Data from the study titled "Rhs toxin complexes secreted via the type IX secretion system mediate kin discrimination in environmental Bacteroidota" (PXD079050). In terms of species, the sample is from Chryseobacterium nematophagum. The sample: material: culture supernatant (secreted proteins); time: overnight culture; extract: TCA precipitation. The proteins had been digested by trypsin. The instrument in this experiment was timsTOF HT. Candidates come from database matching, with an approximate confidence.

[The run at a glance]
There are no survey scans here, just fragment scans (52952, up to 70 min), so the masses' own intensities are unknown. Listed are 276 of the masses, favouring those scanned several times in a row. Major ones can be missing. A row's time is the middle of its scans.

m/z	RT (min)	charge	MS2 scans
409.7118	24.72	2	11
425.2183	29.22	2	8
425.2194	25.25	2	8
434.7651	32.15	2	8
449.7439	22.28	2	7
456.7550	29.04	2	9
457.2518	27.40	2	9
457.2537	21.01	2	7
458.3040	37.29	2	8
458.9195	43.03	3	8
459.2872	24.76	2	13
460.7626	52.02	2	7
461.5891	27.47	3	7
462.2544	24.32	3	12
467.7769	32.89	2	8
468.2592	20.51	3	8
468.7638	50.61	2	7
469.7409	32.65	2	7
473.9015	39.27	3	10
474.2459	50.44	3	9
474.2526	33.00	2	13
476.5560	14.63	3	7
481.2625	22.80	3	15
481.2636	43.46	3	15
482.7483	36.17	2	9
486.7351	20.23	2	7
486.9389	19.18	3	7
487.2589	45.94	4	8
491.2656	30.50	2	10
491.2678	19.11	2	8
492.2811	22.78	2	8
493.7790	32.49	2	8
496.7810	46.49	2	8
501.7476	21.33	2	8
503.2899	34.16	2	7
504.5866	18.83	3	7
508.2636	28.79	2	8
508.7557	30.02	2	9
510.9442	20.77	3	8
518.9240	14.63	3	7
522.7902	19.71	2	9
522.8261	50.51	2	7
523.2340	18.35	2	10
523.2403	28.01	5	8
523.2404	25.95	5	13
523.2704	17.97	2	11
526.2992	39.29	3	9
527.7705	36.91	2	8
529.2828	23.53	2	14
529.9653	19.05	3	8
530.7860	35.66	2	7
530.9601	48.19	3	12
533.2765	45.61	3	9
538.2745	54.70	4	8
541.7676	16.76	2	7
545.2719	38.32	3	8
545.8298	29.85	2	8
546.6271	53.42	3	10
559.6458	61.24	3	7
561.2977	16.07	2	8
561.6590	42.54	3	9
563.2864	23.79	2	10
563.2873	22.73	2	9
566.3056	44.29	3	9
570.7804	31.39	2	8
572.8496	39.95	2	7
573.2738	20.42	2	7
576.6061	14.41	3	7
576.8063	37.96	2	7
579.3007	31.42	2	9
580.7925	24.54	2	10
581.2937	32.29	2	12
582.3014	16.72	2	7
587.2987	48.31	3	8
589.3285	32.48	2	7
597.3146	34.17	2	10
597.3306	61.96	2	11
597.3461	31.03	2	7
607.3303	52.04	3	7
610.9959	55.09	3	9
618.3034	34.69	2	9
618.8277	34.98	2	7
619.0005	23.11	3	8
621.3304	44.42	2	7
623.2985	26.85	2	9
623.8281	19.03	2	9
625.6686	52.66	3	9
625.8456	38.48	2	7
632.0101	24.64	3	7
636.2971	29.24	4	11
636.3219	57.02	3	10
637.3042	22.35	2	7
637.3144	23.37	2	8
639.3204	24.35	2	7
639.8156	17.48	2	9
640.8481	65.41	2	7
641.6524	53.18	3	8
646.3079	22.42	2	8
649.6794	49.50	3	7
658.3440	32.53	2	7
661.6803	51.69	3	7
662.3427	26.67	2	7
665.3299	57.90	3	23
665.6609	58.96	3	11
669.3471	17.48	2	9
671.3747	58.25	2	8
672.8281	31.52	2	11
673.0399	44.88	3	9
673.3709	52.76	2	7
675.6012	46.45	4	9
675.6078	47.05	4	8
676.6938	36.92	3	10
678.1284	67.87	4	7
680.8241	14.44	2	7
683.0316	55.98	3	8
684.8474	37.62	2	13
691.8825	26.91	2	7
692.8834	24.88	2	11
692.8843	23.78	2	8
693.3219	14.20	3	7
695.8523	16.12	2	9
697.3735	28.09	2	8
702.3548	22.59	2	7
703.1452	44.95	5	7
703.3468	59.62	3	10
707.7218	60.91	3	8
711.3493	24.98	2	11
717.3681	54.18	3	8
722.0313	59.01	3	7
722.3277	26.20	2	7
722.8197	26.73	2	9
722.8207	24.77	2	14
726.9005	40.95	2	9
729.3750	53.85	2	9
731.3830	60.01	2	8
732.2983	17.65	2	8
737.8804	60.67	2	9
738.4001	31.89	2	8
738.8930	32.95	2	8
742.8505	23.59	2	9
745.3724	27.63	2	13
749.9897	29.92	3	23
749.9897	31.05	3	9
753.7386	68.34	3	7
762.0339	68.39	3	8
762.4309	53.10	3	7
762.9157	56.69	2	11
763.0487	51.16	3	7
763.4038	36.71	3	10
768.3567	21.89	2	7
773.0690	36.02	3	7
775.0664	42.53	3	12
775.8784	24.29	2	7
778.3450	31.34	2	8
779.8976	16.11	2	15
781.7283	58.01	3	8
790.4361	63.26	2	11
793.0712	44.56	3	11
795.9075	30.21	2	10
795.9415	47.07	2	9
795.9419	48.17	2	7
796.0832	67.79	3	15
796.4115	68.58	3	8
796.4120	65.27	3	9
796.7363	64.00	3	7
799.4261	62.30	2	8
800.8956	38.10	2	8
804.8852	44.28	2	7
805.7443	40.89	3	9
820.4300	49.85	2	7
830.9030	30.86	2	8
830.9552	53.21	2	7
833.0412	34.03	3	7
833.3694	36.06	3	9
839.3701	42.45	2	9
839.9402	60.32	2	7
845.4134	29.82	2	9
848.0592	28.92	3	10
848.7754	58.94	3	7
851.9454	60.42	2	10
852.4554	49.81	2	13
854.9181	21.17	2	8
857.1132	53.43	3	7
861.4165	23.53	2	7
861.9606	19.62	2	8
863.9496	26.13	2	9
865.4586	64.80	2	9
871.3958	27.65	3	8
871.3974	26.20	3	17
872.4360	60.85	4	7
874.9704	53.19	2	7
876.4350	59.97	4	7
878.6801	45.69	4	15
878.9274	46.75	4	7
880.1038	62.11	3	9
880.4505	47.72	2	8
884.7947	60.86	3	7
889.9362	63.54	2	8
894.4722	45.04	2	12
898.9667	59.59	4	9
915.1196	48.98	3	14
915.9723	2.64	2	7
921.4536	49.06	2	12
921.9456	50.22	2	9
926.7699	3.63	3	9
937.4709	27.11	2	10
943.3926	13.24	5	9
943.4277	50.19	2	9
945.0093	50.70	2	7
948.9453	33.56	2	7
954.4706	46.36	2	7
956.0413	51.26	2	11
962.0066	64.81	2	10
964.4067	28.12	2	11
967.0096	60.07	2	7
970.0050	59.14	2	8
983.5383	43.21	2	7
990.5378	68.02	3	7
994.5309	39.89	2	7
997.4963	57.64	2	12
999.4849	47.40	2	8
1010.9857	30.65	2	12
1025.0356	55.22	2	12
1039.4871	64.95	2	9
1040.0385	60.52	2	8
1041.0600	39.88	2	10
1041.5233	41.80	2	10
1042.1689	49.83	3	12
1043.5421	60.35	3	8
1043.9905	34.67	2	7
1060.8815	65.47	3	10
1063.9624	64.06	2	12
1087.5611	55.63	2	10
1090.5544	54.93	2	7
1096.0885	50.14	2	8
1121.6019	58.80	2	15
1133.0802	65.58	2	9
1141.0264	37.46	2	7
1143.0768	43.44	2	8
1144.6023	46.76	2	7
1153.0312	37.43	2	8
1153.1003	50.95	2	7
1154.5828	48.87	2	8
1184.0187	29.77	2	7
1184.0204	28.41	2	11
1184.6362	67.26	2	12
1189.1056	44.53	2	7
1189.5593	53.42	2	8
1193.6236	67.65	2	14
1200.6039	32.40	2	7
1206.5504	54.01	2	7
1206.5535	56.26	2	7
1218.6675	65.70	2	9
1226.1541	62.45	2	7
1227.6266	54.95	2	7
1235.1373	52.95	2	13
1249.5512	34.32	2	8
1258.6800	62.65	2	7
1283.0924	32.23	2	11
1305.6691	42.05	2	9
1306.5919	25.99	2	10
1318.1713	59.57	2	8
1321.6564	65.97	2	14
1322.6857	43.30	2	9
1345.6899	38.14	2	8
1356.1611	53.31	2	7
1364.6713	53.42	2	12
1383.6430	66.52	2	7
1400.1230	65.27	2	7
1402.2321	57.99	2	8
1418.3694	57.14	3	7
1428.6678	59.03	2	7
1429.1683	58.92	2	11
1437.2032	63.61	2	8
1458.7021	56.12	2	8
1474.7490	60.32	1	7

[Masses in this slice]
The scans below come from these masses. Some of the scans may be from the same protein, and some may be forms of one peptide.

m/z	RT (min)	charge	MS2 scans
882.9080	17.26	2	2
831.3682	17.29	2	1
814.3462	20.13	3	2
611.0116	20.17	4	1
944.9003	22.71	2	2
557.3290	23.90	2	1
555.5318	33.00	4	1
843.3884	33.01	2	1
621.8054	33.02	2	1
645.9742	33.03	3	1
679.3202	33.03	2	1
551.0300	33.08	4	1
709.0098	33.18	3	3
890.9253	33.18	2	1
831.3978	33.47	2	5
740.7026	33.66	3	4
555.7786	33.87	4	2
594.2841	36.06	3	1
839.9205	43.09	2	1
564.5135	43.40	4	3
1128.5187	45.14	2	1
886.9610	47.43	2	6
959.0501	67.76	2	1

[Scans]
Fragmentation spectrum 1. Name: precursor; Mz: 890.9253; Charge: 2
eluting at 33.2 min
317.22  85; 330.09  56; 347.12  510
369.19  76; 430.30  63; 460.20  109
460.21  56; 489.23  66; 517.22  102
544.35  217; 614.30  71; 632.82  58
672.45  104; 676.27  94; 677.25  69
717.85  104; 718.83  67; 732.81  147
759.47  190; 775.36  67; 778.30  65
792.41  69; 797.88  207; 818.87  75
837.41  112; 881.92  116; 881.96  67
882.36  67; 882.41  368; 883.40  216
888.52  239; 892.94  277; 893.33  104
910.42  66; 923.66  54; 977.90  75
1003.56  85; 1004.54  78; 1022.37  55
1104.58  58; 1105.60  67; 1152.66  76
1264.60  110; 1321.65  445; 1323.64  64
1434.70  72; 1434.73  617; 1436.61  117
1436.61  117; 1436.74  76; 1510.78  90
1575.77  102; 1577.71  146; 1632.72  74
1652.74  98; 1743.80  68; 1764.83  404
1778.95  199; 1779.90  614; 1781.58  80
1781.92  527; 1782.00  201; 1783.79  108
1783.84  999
Fragment matches:
317.22: y3
347.12: b2
430.30: y4
460.20: b3
460.21: internal-DESK
489.23: a4
517.22: b4
544.35: y5
632.82: y11^2
672.45: y6
676.27: b11^2
677.25: b5
717.85: y13^2
732.81: b12^2
759.47: y7
778.30: b6
797.88: y14^2
881.92: p-H2O^2
882.41: p-NH3^2
888.52: y8
893.33: b7
1003.56: y9
1022.37: b8
1104.58: y10
1264.60: y11
1321.65: y12
1434.73: y13
1577.71: b13
Peptide call: WC[Carbamidomethyl]IGC[Carbamidomethyl]TDESKNIIGK
Certainty: 99%
Other possibilities: -
From: Superoxide dismutase family protein (D1631_03185, A0A3M7TDQ3)

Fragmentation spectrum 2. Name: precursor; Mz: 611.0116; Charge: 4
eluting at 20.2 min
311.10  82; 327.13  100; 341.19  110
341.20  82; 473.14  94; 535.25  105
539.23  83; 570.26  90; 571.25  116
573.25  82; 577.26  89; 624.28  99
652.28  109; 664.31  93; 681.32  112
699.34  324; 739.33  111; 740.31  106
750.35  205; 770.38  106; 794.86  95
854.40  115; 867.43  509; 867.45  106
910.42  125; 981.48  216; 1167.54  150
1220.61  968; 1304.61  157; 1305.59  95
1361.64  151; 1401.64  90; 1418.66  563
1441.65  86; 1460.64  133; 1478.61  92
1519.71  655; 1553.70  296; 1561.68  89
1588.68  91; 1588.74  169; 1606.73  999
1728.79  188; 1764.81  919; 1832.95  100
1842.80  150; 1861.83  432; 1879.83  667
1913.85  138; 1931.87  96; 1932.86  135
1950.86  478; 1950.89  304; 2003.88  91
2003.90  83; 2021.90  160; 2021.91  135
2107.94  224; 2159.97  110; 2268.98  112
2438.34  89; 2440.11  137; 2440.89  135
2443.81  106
Fragment matches:
341.19: y3
473.14: b5-H2O
571.25: y5
664.31: internal-PAKDDH
681.32: y12^2
699.34: y6
770.38: y7
794.86: y15-H2O^2
854.40: y16^2
867.43: y8
981.48: y9
1167.54: y10
1304.61: y11
1361.64: y12
1401.64: y13-NH3
1418.66: y13
1519.71: y14
1588.74: y15-H2O
1606.73: y15
1764.81: y17
1861.83: y18-H2O
1879.83: y18
1932.86: y19-H2O
1950.86: y19
2003.90: y20-H2O
2021.91: y20
2268.98: y22
Peptide call: GDC[Carbamidomethyl]SAADGTSTGGHWNPAKDDHGK
Certainty: 99%
Other possibilities: -
From: Superoxide dismutase family protein (D1631_03185, A0A3M7TDQ3)

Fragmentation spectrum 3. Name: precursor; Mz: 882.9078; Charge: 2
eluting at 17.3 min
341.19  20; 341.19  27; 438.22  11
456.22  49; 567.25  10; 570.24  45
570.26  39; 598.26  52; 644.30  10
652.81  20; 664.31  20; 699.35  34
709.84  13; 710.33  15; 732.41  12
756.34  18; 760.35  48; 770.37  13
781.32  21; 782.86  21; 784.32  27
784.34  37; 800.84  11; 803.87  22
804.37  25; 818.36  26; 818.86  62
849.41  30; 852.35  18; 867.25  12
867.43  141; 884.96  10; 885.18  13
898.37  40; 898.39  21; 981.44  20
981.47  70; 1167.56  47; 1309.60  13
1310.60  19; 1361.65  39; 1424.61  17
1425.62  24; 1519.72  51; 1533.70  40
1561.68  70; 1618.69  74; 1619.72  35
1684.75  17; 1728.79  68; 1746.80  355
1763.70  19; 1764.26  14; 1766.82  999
Against scan 2, the neutral mass is about 676.22 Da lighter. The peaks in common include scan 2's y3, y6, y7, y8, y9, y10, y12 and y14.
Fragment matches:
341.19: y3
438.22: y4-H2O
456.22: y4
570.26: a7
598.26: b7
644.30: y11-NH3^2
652.81: y11^2
664.31: internal-PAKDDH
699.35: y6
709.84: y13^2
710.33: y13^2 iso1
756.34: a8
760.35: y14^2
770.37: y7
784.34: b8
800.84: b16-H2O^2
803.87: y15^2
804.37: y15^2 iso1
849.41: y8-H2O
867.43: y8
898.37: b9
981.47: y9
1167.56: y10
1309.60: b13
1310.60: b13 iso1
1361.65: y12
1424.61: b14
1425.62: b14 iso1
1519.72: y14
1561.68: b15
1618.69: b16
Peptide call: GTSTGGHWNPAKDDHGK
Certainty: 99%
Other possibilities: -
From: Superoxide dismutase family protein (D1631_03185, A0A3M7TDQ3)

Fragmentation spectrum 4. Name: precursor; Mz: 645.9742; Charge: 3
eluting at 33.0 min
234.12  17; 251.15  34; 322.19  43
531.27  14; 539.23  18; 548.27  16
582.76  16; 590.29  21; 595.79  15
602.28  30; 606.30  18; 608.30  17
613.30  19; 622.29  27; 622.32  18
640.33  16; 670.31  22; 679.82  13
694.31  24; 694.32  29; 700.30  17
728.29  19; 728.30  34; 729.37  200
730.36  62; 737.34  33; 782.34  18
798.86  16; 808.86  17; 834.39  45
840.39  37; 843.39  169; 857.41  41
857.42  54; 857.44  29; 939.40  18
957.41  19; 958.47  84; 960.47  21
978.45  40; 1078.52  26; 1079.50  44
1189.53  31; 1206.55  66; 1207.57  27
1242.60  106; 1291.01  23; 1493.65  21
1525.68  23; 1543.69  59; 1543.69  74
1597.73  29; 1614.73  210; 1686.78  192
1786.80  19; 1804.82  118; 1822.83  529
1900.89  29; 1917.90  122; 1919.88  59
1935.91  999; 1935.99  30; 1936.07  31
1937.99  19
Fragment matches:
251.15: b2
322.19: b3
531.27: y6
548.27: y11^2
613.30: y12-NH3^2
670.31: y13-H2O^2
694.32: b7
729.37: y8
798.86: y16-H2O^2
834.39: y17-H2O^2
840.39: y9-NH3
843.39: y17^2
857.42: y9
958.47: y10
978.45: b9
1078.52: y11-NH3
1079.50: b10
1189.53: b11-H2O
1207.57: b11
1242.60: y12
1525.68: y15-H2O
1543.69: y15
1614.73: y16
1686.78: b17-H2O
1804.82: y18-H2O
1822.83: y18
1935.91: p
Peptide call: IHAAADDFHTQPTGNAGGR
Certainty: 99%
Other possibilities: -
From: Superoxide dismutase family protein (D1631_03185, A0A3M7TDQ3)

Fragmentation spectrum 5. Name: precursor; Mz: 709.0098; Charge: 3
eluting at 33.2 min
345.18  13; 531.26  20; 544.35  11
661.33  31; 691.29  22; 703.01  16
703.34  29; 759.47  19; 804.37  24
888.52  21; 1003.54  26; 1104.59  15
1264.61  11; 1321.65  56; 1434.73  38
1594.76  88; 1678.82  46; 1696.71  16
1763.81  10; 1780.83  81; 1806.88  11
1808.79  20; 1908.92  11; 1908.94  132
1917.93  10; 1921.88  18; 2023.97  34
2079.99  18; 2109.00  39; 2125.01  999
Relative to scan 1, the neutral mass is about 344.17 Da heavier. Shared peaks include that scan's y5, y7, y8, y9, y10, y11, y12 and y13. Shifted by that mass: scan 1's b2 to 691.29 (b5 here), b3 to 804.37 (b6 here), b13 to 1921.88 (b16 here).
Fragment matches:
345.18: b3
531.26: b4
544.35: y5
661.33: y12^2
691.29: b5
703.01: p-H2O^3
703.34: p-NH3^3
759.47: y7
804.37: b6
888.52: y8
1003.54: y9
1104.59: y10
1264.61: y11
1321.65: y12
1434.73: y13
1594.76: y14
1763.81: y15-NH3
1780.83: y15
1808.79: b15
1908.94: y16
1921.88: b16
2023.97: y17
2125.01: p
Peptide call: TDKWC[Carbamidomethyl]IGC[Carbamidomethyl]TDESKNIIGK
Certainty: 99%
Other possibilities: -
From: Superoxide dismutase family protein (D1631_03185, A0A3M7TDQ3)

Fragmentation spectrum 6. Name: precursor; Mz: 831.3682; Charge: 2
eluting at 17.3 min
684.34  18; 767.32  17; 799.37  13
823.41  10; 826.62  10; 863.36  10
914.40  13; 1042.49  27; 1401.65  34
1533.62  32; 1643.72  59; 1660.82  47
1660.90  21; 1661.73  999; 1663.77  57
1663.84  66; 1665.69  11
Fragment matches:
684.34: y5
799.37: y6
863.36: b7
914.40: y7
1042.49: y8
1401.65: y11
1661.73: p
Peptide call: MEEMVKDDHDREK
Certainty: 90%
Other possibilities: -
From: SH3 domain-containing protein (D1632_14815, A0A3M7LBD4)

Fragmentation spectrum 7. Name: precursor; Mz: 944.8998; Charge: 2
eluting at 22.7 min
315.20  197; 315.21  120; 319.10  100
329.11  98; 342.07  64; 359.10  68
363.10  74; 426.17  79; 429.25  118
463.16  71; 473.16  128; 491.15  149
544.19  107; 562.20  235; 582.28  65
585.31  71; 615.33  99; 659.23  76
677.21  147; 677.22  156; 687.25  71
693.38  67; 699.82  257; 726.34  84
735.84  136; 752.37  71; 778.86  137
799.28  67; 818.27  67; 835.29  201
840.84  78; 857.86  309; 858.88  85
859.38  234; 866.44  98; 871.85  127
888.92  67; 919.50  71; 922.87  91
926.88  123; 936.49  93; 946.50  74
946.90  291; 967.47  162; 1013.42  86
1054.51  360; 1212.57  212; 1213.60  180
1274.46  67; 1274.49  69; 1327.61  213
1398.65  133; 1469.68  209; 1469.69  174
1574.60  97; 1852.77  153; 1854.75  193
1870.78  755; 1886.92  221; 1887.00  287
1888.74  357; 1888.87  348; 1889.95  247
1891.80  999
Relative to scan 2, the neutral mass is about 552.23 Da lighter. Shifted by that mass: that scan's y8 to 315.20 (y3 here), y9 to 429.25 (y4 here), y13 to 866.44 (y8 here), y14 to 967.47 (y9 here), y15 to 1054.51 (y10 here).
Fragment matches:
315.20: y3
363.10: internal-DC[Carbamidomethyl]S
429.25: y4
463.16: a5
491.15: b5
544.19: b6-H2O
562.20: b6
615.33: y5
677.22: b7
699.82: y14^2
726.34: y15-H2O^2
778.86: y16^2
835.29: b9
858.88: y17^2
866.44: y8
871.85: b18^2
967.47: y9
1054.51: y10
1212.57: y12
1274.46: b14
1327.61: y13
1398.65: y14
1469.68: y15
1574.60: b16
Peptide call: GDC[Carbamidomethyl]SAADGTSTGGHWNPAK
Certainty: 99%
Other possibilities: -
From: Superoxide dismutase family protein (D1631_03185, A0A3M7TDQ3)

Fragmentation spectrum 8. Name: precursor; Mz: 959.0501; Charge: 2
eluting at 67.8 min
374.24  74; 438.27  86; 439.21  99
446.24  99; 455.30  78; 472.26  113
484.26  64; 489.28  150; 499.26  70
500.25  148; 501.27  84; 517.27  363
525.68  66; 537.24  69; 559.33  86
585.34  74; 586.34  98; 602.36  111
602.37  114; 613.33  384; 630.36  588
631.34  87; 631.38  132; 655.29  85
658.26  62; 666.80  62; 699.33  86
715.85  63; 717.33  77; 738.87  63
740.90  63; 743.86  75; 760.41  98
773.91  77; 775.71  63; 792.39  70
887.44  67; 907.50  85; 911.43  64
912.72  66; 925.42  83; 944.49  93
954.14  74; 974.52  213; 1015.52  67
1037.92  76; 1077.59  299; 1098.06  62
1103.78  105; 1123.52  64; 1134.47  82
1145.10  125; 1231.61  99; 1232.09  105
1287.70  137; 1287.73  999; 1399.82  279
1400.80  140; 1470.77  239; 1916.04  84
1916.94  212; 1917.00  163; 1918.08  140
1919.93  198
Fragment matches:
374.24: internal-LFL
439.21: y3
446.24: internal-NALF
499.26: b5-H2O
500.25: b5-NH3
517.27: b5
602.36: a6
613.33: b6-NH3
630.36: b6
907.50: y8
1077.59: y10
1287.73: y12
1400.80: y13
Peptide call: ANALFLPIGIINAGIEYK
Certainty: 90%
Other possibilities: -
From: DUF3575 domain-containing protein (D1632_07465, A0A3M7LBV8)

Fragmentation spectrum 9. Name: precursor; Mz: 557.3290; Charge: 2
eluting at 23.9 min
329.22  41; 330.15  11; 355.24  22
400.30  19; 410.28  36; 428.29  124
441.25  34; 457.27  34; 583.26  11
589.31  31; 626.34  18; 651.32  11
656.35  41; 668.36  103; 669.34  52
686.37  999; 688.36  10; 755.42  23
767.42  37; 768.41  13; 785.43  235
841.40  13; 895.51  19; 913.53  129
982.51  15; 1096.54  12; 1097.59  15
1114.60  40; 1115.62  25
Fragment matches: nothing assigned
Peptide call: unassigned

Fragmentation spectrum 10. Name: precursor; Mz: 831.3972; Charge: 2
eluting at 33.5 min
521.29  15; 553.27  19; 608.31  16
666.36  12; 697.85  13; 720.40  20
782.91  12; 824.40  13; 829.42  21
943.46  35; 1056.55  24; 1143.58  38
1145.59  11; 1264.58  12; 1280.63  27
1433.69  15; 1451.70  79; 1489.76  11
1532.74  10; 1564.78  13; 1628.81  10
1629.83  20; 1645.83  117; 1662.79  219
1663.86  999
Fragment matches: nothing assigned
Peptide call: unassigned

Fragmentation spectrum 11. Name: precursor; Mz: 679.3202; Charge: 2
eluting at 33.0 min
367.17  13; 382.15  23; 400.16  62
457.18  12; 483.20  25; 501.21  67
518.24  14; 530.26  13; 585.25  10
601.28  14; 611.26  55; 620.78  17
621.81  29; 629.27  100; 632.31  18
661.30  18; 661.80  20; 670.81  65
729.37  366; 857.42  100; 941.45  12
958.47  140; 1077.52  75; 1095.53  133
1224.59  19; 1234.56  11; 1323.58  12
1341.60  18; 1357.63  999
Against scan 4, this peptide measures about 578.27 Da lighter. Shared peaks include that scan's y8, y9 and y10.
Fragment matches:
367.17: internal-HTQ
382.15: b3-H2O
400.16: b3
483.20: b4-H2O
501.21: b4
601.28: a5
611.26: b5-H2O
621.81: y12^2
629.27: b5
632.31: y7
670.81: p-NH3^2
729.37: y8
857.42: y9
941.45: y10-NH3
958.47: y10
1077.52: y11-H2O
1095.53: y11
1224.59: y12-H2O
1357.63: p
Peptide call: DFHTQPTGNAGGR
Certainty: 99%
Other possibilities: -
From: Superoxide dismutase family protein (D1631_03185, A0A3M7TDQ3)

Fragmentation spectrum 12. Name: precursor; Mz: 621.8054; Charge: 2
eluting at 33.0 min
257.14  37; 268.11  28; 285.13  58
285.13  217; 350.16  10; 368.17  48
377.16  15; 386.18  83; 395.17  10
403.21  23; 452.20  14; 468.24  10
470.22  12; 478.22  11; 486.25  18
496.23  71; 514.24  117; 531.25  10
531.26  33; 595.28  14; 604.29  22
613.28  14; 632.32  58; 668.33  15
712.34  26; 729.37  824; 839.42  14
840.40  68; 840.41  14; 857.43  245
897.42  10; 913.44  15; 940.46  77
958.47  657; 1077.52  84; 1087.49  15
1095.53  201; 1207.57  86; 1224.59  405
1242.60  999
Against scan 11, the neutral mass is about 115.03 Da lighter. Recurring here: scan 11's y7, y8, y9, y10 and y11. Moved by the same mass: that scan's b3 to 285.13 (b2 here), b4 to 386.18 (b3 here), b5 to 514.24 (b4 here).
Fragment matches:
257.14: a2
285.13: b2
368.17: b3-H2O
386.18: b3
486.25: a4
496.23: b4-H2O
514.24: b4
531.26: y6
632.32: y7
712.34: b6
729.37: y8
839.42: y9-H2O
840.40: y9-NH3
857.43: y9
940.46: y10-H2O
958.47: y10
1077.52: y11-H2O
1095.53: y11
1242.60: p
Peptide call: FHTQPTGNAGGR
Certainty: 99%
Other possibilities: -
From: Superoxide dismutase family protein (D1631_03185, A0A3M7TDQ3)

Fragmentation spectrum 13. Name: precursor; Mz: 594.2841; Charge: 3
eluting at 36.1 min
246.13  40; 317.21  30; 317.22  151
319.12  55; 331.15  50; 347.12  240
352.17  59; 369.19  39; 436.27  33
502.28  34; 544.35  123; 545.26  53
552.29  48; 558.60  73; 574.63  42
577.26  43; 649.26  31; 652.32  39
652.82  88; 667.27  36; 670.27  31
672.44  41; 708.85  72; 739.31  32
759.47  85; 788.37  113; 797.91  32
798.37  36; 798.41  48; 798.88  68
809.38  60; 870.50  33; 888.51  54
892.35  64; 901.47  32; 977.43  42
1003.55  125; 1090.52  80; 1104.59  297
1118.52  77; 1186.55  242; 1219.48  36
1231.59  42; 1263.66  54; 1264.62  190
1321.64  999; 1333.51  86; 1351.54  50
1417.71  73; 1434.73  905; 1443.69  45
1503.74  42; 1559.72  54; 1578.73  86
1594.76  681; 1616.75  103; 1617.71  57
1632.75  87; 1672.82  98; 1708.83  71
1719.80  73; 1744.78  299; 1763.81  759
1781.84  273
The same neutral mass as scan 1, in a different charge state, but 3 min later. The peaks in common include scan 1's y6, y7, y8, y9, y10, y11, y12 and y13.
Fragment matches:
317.22: y3
319.12: a2
331.15: internal-C[Carbamidomethyl]IG
347.12: b2
502.28: y9^2
544.35: y5
652.32: y12-H2O^2
667.27: b11-H2O^2
672.44: y6
759.47: y7
870.50: y8-H2O
888.51: y8
1003.55: y9
1104.59: y10
1219.48: b10-H2O
1264.62: y11
1321.64: y12
1351.54: b11
1417.71: y13-NH3
1434.73: y13
1594.76: y14
1617.71: b14-NH3
Peptide call: WC[Carbamidomethyl]IGC[Carbamidomethyl]TDESKNIIGK
Certainty: 99%
Other possibilities: -
From: Superoxide dismutase family protein (D1631_03185, A0A3M7TDQ3)

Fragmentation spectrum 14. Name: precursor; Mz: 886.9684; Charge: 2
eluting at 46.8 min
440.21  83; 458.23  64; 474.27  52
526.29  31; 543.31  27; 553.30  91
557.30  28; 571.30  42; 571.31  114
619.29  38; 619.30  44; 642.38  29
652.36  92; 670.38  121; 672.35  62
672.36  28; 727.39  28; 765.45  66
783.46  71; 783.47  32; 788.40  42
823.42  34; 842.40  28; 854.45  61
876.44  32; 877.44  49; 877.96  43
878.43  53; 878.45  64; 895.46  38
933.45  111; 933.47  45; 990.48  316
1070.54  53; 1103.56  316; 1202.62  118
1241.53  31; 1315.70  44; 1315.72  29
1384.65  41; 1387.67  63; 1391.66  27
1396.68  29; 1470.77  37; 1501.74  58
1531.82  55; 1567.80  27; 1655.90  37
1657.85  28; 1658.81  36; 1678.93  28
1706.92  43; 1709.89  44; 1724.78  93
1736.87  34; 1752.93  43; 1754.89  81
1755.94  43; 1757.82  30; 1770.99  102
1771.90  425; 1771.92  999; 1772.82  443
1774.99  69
Fragment matches:
440.21: b4-H2O
458.23: b4
543.31: a5
553.30: b5-H2O
571.31: b5
619.29: y5
642.38: a6
652.36: b6-H2O
670.38: b6
765.45: b7-H2O
783.46: b7
876.44: y8
877.96: p-H2O^2
878.45: p-NH3^2
933.45: y9
990.48: y10
1103.56: y11
1202.62: y12
1315.72: y13
Peptide call: ELSQLVLGGSGIDEVEK
Certainty: 90%
Other possibilities: -
From: T9SS C-terminal target domain-containing protein (D1632_02295, A0A3M7LDK1)

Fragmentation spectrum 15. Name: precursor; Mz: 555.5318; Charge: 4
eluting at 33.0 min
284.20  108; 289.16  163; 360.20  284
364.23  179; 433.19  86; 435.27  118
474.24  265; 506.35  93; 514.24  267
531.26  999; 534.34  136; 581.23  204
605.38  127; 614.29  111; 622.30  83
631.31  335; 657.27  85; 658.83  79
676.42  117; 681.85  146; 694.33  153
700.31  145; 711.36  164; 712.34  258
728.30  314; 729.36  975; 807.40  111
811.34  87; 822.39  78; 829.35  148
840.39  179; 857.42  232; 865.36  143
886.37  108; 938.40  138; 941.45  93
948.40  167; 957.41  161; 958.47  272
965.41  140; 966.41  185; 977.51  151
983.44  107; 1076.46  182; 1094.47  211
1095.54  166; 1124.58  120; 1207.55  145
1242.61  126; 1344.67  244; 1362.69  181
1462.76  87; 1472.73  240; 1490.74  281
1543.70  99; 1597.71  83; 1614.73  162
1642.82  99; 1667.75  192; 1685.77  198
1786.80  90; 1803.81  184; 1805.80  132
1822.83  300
Compared with scan 4, the neutral mass is about 283.20 Da heavier. Shared peaks include scan 4's y6, y8, y9, y10, y12, y15, y16 and y18. Moved by the same mass: that scan's b2 to 534.34 (b5 here), b3 to 605.38 (b6 here), b7 to 977.51 (b10 here), b10 to 1362.69 (b13 here), b11 to 1490.74 (b14 here).
Fragment matches:
284.20: b3
289.16: y3
360.20: y4
364.23: internal-IIH
435.27: internal-IIHA
474.24: y5
506.35: a5
514.24: y6-NH3
531.26: y6
534.34: b5
605.38: b6
676.42: b7
681.85: b13^2
711.36: y8-H2O
712.34: y8-NH3
729.36: y8
840.39: y9-NH3
857.42: y9
941.45: y10-NH3
958.47: y10
977.51: b10
1095.54: y11
1124.58: b11
1242.61: y12
1344.67: b13-H2O
1362.69: b13
1462.76: a14
1472.73: b14-H2O
1490.74: b14
1543.70: y15
1597.71: y16-NH3
1614.73: y16
1667.75: y17-H2O
1685.77: y17
1805.80: y18-NH3
1822.83: y18
Peptide call: GLIIHAAADDFHTQPTGNAGGR
Certainty: 99%
Other possibilities: -
From: Superoxide dismutase family protein (D1631_03185, A0A3M7TDQ3)

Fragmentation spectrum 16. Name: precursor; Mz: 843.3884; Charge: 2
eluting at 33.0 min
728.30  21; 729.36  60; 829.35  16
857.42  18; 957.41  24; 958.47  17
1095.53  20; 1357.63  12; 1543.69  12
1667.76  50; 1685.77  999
Relative to scan 4, the neutral mass is about 250.14 Da lighter. Shared peaks include that scan's y8, y9, y10 and y15. Moved by the same mass: that scan's b9 to 728.30 (b7 here), b10 to 829.35 (b8 here).
Fragment matches:
728.30: b7
729.36: y8
829.35: b8
857.42: y9
957.41: b9
958.47: y10
1095.53: y11
1357.63: y13
1543.69: y15
1685.77: p
Peptide call: AAADDFHTQPTGNAGGR
Certainty: 90%
Other possibilities: -
From: Superoxide dismutase family protein (D1631_03185, A0A3M7TDQ3)

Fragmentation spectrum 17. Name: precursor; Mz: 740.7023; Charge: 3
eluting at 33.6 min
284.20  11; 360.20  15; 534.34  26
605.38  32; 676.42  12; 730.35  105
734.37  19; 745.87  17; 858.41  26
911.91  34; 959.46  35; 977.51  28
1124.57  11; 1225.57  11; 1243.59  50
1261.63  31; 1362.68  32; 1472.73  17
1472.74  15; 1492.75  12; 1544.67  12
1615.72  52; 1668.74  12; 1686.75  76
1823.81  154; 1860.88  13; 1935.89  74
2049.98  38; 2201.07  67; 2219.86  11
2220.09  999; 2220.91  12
Compared with scan 15, the neutral mass is about 0.99 Da heavier. Recurring here: that scan's b3, b5, b6, b7, b10, b11, b13 and y4. Moved by the same mass: scan 15's y8 to 730.35, y9 to 858.41, y10 to 959.46, y12 to 1243.59, y15 to 1544.67.
Fragment matches:
284.20: b3
360.20: y4
534.34: b5
605.38: b6
676.42: b7
730.35: y8
745.87: b14^2
858.41: y9
959.46: y10
977.51: b10
1124.57: b11
1225.57: y12-H2O
1243.59: y12
1261.63: b12
1362.68: b13
1472.73: b14-H2O
1544.67: y15
1615.72: y16
1668.74: y17-H2O
1686.75: y17
1823.81: y18
1860.88: b18
2049.98: y20
2220.09: p
Peptide call: GLIIHAAADDFHTQPTGN[Deamidated]AGGR
Certainty: 95%
Other possibilities: -
From: Superoxide dismutase family protein (D1631_03185, A0A3M7TDQ3)

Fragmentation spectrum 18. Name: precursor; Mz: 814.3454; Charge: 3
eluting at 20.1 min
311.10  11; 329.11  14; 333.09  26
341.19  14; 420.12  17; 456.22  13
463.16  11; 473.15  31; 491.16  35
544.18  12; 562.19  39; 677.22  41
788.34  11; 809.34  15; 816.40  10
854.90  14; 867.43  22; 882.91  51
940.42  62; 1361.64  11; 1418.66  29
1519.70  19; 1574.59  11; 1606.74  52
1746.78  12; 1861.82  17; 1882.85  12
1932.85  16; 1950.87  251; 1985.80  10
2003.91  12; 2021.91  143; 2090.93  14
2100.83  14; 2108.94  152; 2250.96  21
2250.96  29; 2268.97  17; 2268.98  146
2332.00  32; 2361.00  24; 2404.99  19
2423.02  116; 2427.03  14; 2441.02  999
The same neutral mass as scan 2, at another charge and at about the same time. Recurring here: that scan's y8, y12, y13, y14, y15, y19, y20 and y22.
Fragment matches:
333.09: b3
341.19: y3
420.12: b4
456.22: y4
463.16: a5
473.15: b5-H2O
491.16: b5
544.18: b6-H2O
562.19: b6
677.22: b7
867.43: y8
882.91: y17^2
940.42: y18^2
1361.64: y12
1418.66: y13
1519.70: y14
1574.59: b16
1606.74: y15
1746.78: y17-H2O
1861.82: y18-H2O
1932.85: y19-H2O
1950.87: y19
1985.80: b20
2003.91: y20-H2O
2021.91: y20
2090.93: y21-H2O
2100.83: b21
2108.94: y21
2250.96: y22-H2O
2268.97: y22
2441.02: p
Peptide call: GDC[Carbamidomethyl]SAADGTSTGGHWNPAKDDHGK
Certainty: 99%
Other possibilities: -
From: Superoxide dismutase family protein (D1631_03185, A0A3M7TDQ3)

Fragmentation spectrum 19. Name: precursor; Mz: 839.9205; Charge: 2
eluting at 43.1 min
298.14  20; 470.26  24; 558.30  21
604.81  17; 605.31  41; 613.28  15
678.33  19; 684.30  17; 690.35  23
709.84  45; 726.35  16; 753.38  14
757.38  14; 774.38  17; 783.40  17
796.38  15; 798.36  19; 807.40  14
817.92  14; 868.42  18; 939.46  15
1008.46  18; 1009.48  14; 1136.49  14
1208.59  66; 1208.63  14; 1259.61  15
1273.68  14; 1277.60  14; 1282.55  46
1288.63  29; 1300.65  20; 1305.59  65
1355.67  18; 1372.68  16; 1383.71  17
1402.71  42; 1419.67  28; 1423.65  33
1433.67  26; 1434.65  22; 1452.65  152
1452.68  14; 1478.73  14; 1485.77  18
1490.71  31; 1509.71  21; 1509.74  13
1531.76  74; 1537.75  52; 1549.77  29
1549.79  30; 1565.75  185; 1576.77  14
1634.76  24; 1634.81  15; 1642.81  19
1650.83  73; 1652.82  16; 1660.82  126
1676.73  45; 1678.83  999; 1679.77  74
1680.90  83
Fragment matches: nothing assigned
Peptide call: no peptide assigned
Several fragments fit a peptide of similar m/z: IINEPTAAALAYGMDK, charge 2, m/z 839.43; its peaks: b4 470.26, y6 684.30, y8 868.42, y9 939.46, y12 1208.59

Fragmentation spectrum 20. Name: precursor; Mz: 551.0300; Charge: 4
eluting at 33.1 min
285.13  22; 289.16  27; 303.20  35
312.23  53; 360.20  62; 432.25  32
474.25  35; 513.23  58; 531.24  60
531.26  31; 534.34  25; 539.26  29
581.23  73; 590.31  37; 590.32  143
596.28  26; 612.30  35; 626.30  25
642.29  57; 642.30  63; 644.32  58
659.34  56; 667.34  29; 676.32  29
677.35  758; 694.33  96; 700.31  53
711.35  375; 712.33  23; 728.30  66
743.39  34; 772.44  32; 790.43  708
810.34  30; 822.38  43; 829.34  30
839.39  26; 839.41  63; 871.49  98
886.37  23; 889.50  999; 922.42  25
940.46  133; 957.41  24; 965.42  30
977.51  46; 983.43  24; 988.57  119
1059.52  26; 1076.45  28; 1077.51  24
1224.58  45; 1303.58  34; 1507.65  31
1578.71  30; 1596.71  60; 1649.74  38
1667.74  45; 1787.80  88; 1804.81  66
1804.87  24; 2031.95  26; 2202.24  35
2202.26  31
Compared with scan 15, the neutral mass is about 18.01 Da lighter. The peaks in common include scan 15's b5, b10, y3, y4, y5 and y6. Shifted by that mass: scan 15's y8 to 711.35, y9 to 839.41, y10 to 940.46, y11 to 1077.51, y12 to 1224.58.
Fragment matches:
289.16: y3
360.20: y4
474.25: y5
531.26: y6
534.34: b5
539.26: y11^2
694.33: y8-NH3
711.35: y8
822.38: y9-NH3
839.41: y9
940.46: y10
977.51: b10
1059.52: y11-H2O
1077.51: y11
1224.58: y12
1507.65: y15-H2O
1578.71: y16-H2O
1596.71: y16
1649.74: y17-H2O
1667.74: y17
1787.80: y18-NH3
1804.81: y18
Peptide call: GLIIHAAADDFHTQPT[Dehydrated]GNAGGR
Certainty: 85%
Other possibilities: -
From: Superoxide dismutase family protein (D1631_03185, A0A3M7TDQ3)

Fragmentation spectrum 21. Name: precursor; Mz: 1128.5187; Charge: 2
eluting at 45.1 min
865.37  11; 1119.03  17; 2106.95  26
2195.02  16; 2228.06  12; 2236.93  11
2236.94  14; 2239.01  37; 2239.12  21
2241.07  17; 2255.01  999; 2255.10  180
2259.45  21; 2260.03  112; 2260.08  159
Fragment matches:
865.37: b7
1119.03: p-H2O^2
Peptide call: WGAEHFHMGDIGNLVADNSGK picked at isotope +1
Certainty: 15%
Other possibilities: WGAEHFHMGDIGN[Deamidated]LVADNSGK - 10%; WGAEHFHMGDIGNLVADN[Deamidated]SGK - 10%
From: Superoxide dismutase family protein (D1631_03185, A0A3M7TDQ3), if the peptide is right

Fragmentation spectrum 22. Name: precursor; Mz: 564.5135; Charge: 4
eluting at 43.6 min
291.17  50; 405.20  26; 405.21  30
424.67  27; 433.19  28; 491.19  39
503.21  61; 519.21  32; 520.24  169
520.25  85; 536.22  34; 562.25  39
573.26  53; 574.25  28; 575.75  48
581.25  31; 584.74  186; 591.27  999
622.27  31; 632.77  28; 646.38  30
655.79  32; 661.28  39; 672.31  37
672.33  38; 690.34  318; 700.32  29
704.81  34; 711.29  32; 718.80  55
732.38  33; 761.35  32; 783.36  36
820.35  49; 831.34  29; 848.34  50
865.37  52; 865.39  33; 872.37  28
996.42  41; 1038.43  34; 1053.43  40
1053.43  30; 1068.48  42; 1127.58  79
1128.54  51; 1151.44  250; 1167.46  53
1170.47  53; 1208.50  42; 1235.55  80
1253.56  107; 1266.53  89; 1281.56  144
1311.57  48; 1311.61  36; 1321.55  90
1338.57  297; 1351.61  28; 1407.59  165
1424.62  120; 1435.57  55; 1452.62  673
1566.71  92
Fragment matches:
291.17: y3
405.21: y4
433.19: b7^2
503.21: y5-NH3
520.24: y5
573.26: y6-H2O
574.25: y6-NH3
581.25: b5
584.74: b10^2
591.27: y6
672.33: y7-H2O
690.34: y7
783.36: b14^2
865.37: b7
996.42: b8
1053.43: b9
1253.56: a11
1281.56: b11
1338.57: b12
1424.62: a13
1435.57: b13-NH3
1452.62: b13
Peptide call: WGAEHFHMGDIGNLVADNSGK
Certainty: 99%
Other possibilities: -
From: Superoxide dismutase family protein (D1631_03185, A0A3M7TDQ3)

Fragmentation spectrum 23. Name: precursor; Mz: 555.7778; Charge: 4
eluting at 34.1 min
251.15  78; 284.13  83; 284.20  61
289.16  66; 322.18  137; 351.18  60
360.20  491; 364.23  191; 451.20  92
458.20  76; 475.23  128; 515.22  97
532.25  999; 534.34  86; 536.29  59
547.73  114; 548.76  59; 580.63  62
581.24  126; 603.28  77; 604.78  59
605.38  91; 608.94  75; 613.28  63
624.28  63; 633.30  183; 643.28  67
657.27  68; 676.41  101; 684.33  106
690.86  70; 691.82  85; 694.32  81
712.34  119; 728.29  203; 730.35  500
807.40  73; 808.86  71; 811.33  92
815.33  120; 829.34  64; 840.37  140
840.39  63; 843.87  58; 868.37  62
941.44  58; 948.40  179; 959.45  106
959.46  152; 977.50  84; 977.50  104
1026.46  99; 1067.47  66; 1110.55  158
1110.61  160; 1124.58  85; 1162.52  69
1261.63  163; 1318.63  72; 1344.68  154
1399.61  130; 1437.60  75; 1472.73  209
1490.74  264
The same neutral mass as scan 17, at another charge. The peaks in common include that scan's b6, b7, b10, b11, b12, y4, y8 and y10.
Fragment matches:
251.15: internal-IH
284.20: b3
289.16: y3
351.18: internal-HAAA
360.20: y4
364.23: internal-IIH
458.20: y5-NH3
475.23: y5
515.22: y6-NH3
532.25: y6
534.34: b5
548.76: y11^2
605.38: b6
613.28: y12-H2O^2
633.30: y7
676.41: b7
712.34: y8-H2O
730.35: y8
840.39: y9-H2O
843.87: y17^2
941.44: y10-H2O
959.46: y10
977.50: b10
1110.55: p^2
1124.58: b11
1261.63: b12
1344.68: b13-H2O
1472.73: b14-H2O
1490.74: b14
Peptide call: GLIIHAAADDFHTQPTGN[Deamidated]AGGR
Certainty: 99%
Other possibilities: -
From: Superoxide dismutase family protein (D1631_03185, A0A3M7TDQ3)

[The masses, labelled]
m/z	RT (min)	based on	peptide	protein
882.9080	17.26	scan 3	GTSTGGHWNPAKDDHGK	Superoxide dismutase family protein (A0A3M7TDQ3)
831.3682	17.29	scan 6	MEEMVKDDHDREK	SH3 domain-containing protein (A0A3M7LBD4)
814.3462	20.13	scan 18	GDC[Carbamidomethyl]SAADGTSTGGHWNPAKDDHGK	Superoxide dismutase family protein (A0A3M7TDQ3)
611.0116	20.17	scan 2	GDC[Carbamidomethyl]SAADGTSTGGHWNPAKDDHGK	Superoxide dismutase family protein (A0A3M7TDQ3)
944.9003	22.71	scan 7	GDC[Carbamidomethyl]SAADGTSTGGHWNPAK	Superoxide dismutase family protein (A0A3M7TDQ3)
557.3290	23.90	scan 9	unknown	-
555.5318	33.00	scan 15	GLIIHAAADDFHTQPTGNAGGR	Superoxide dismutase family protein (A0A3M7TDQ3)
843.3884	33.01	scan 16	AAADDFHTQPTGNAGGR	Superoxide dismutase family protein (A0A3M7TDQ3)
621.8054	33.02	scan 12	FHTQPTGNAGGR	Superoxide dismutase family protein (A0A3M7TDQ3)
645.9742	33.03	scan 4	IHAAADDFHTQPTGNAGGR	Superoxide dismutase family protein (A0A3M7TDQ3)
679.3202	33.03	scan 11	DFHTQPTGNAGGR	Superoxide dismutase family protein (A0A3M7TDQ3)
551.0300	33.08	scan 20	GLIIHAAADDFHTQPT[Dehydrated]GNAGGR	Superoxide dismutase family protein (A0A3M7TDQ3)
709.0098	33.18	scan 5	TDKWC[Carbamidomethyl]IGC[Carbamidomethyl]TDESKNIIGK	Superoxide dismutase family protein (A0A3M7TDQ3)
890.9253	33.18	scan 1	WC[Carbamidomethyl]IGC[Carbamidomethyl]TDESKNIIGK	Superoxide dismutase family protein (A0A3M7TDQ3)
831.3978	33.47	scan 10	unknown	-
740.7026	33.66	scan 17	GLIIHAAADDFHTQPTGN[Deamidated]AGGR	Superoxide dismutase family protein (A0A3M7TDQ3)
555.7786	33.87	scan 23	GLIIHAAADDFHTQPTGN[Deamidated]AGGR	Superoxide dismutase family protein (A0A3M7TDQ3)
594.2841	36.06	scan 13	WC[Carbamidomethyl]IGC[Carbamidomethyl]TDESKNIIGK	Superoxide dismutase family protein (A0A3M7TDQ3)
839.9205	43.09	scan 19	unknown	-
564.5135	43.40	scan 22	WGAEHFHMGDIGNLVADNSGK	Superoxide dismutase family protein (A0A3M7TDQ3)
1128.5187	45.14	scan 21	WGAEHFHMGDIGNLVADNSGK picked at isotope +1 (only a guess)	Superoxide dismutase family protein (A0A3M7TDQ3), if the peptide is right
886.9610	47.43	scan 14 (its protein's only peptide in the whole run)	ELSQLVLGGSGIDEVEK	T9SS C-terminal target domain-containing protein (A0A3M7LDK1) (rests on one peptide)
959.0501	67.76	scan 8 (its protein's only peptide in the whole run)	ANALFLPIGIINAGIEYK	DUF3575 domain-containing protein (A0A3M7LBV8) (rests on one peptide)

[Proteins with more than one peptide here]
- Scans 1, 2, 3, 4, 5, 7, 11, 12, 13, 15, 16, 17, 18, 20, 22 and 23: 11 peptides of Superoxide dismutase family protein (D1631_03185, A0A3M7TDQ3). These scans cover residues 70-114 and 121-160 of its 167 residues. Scan 21 may belong here too.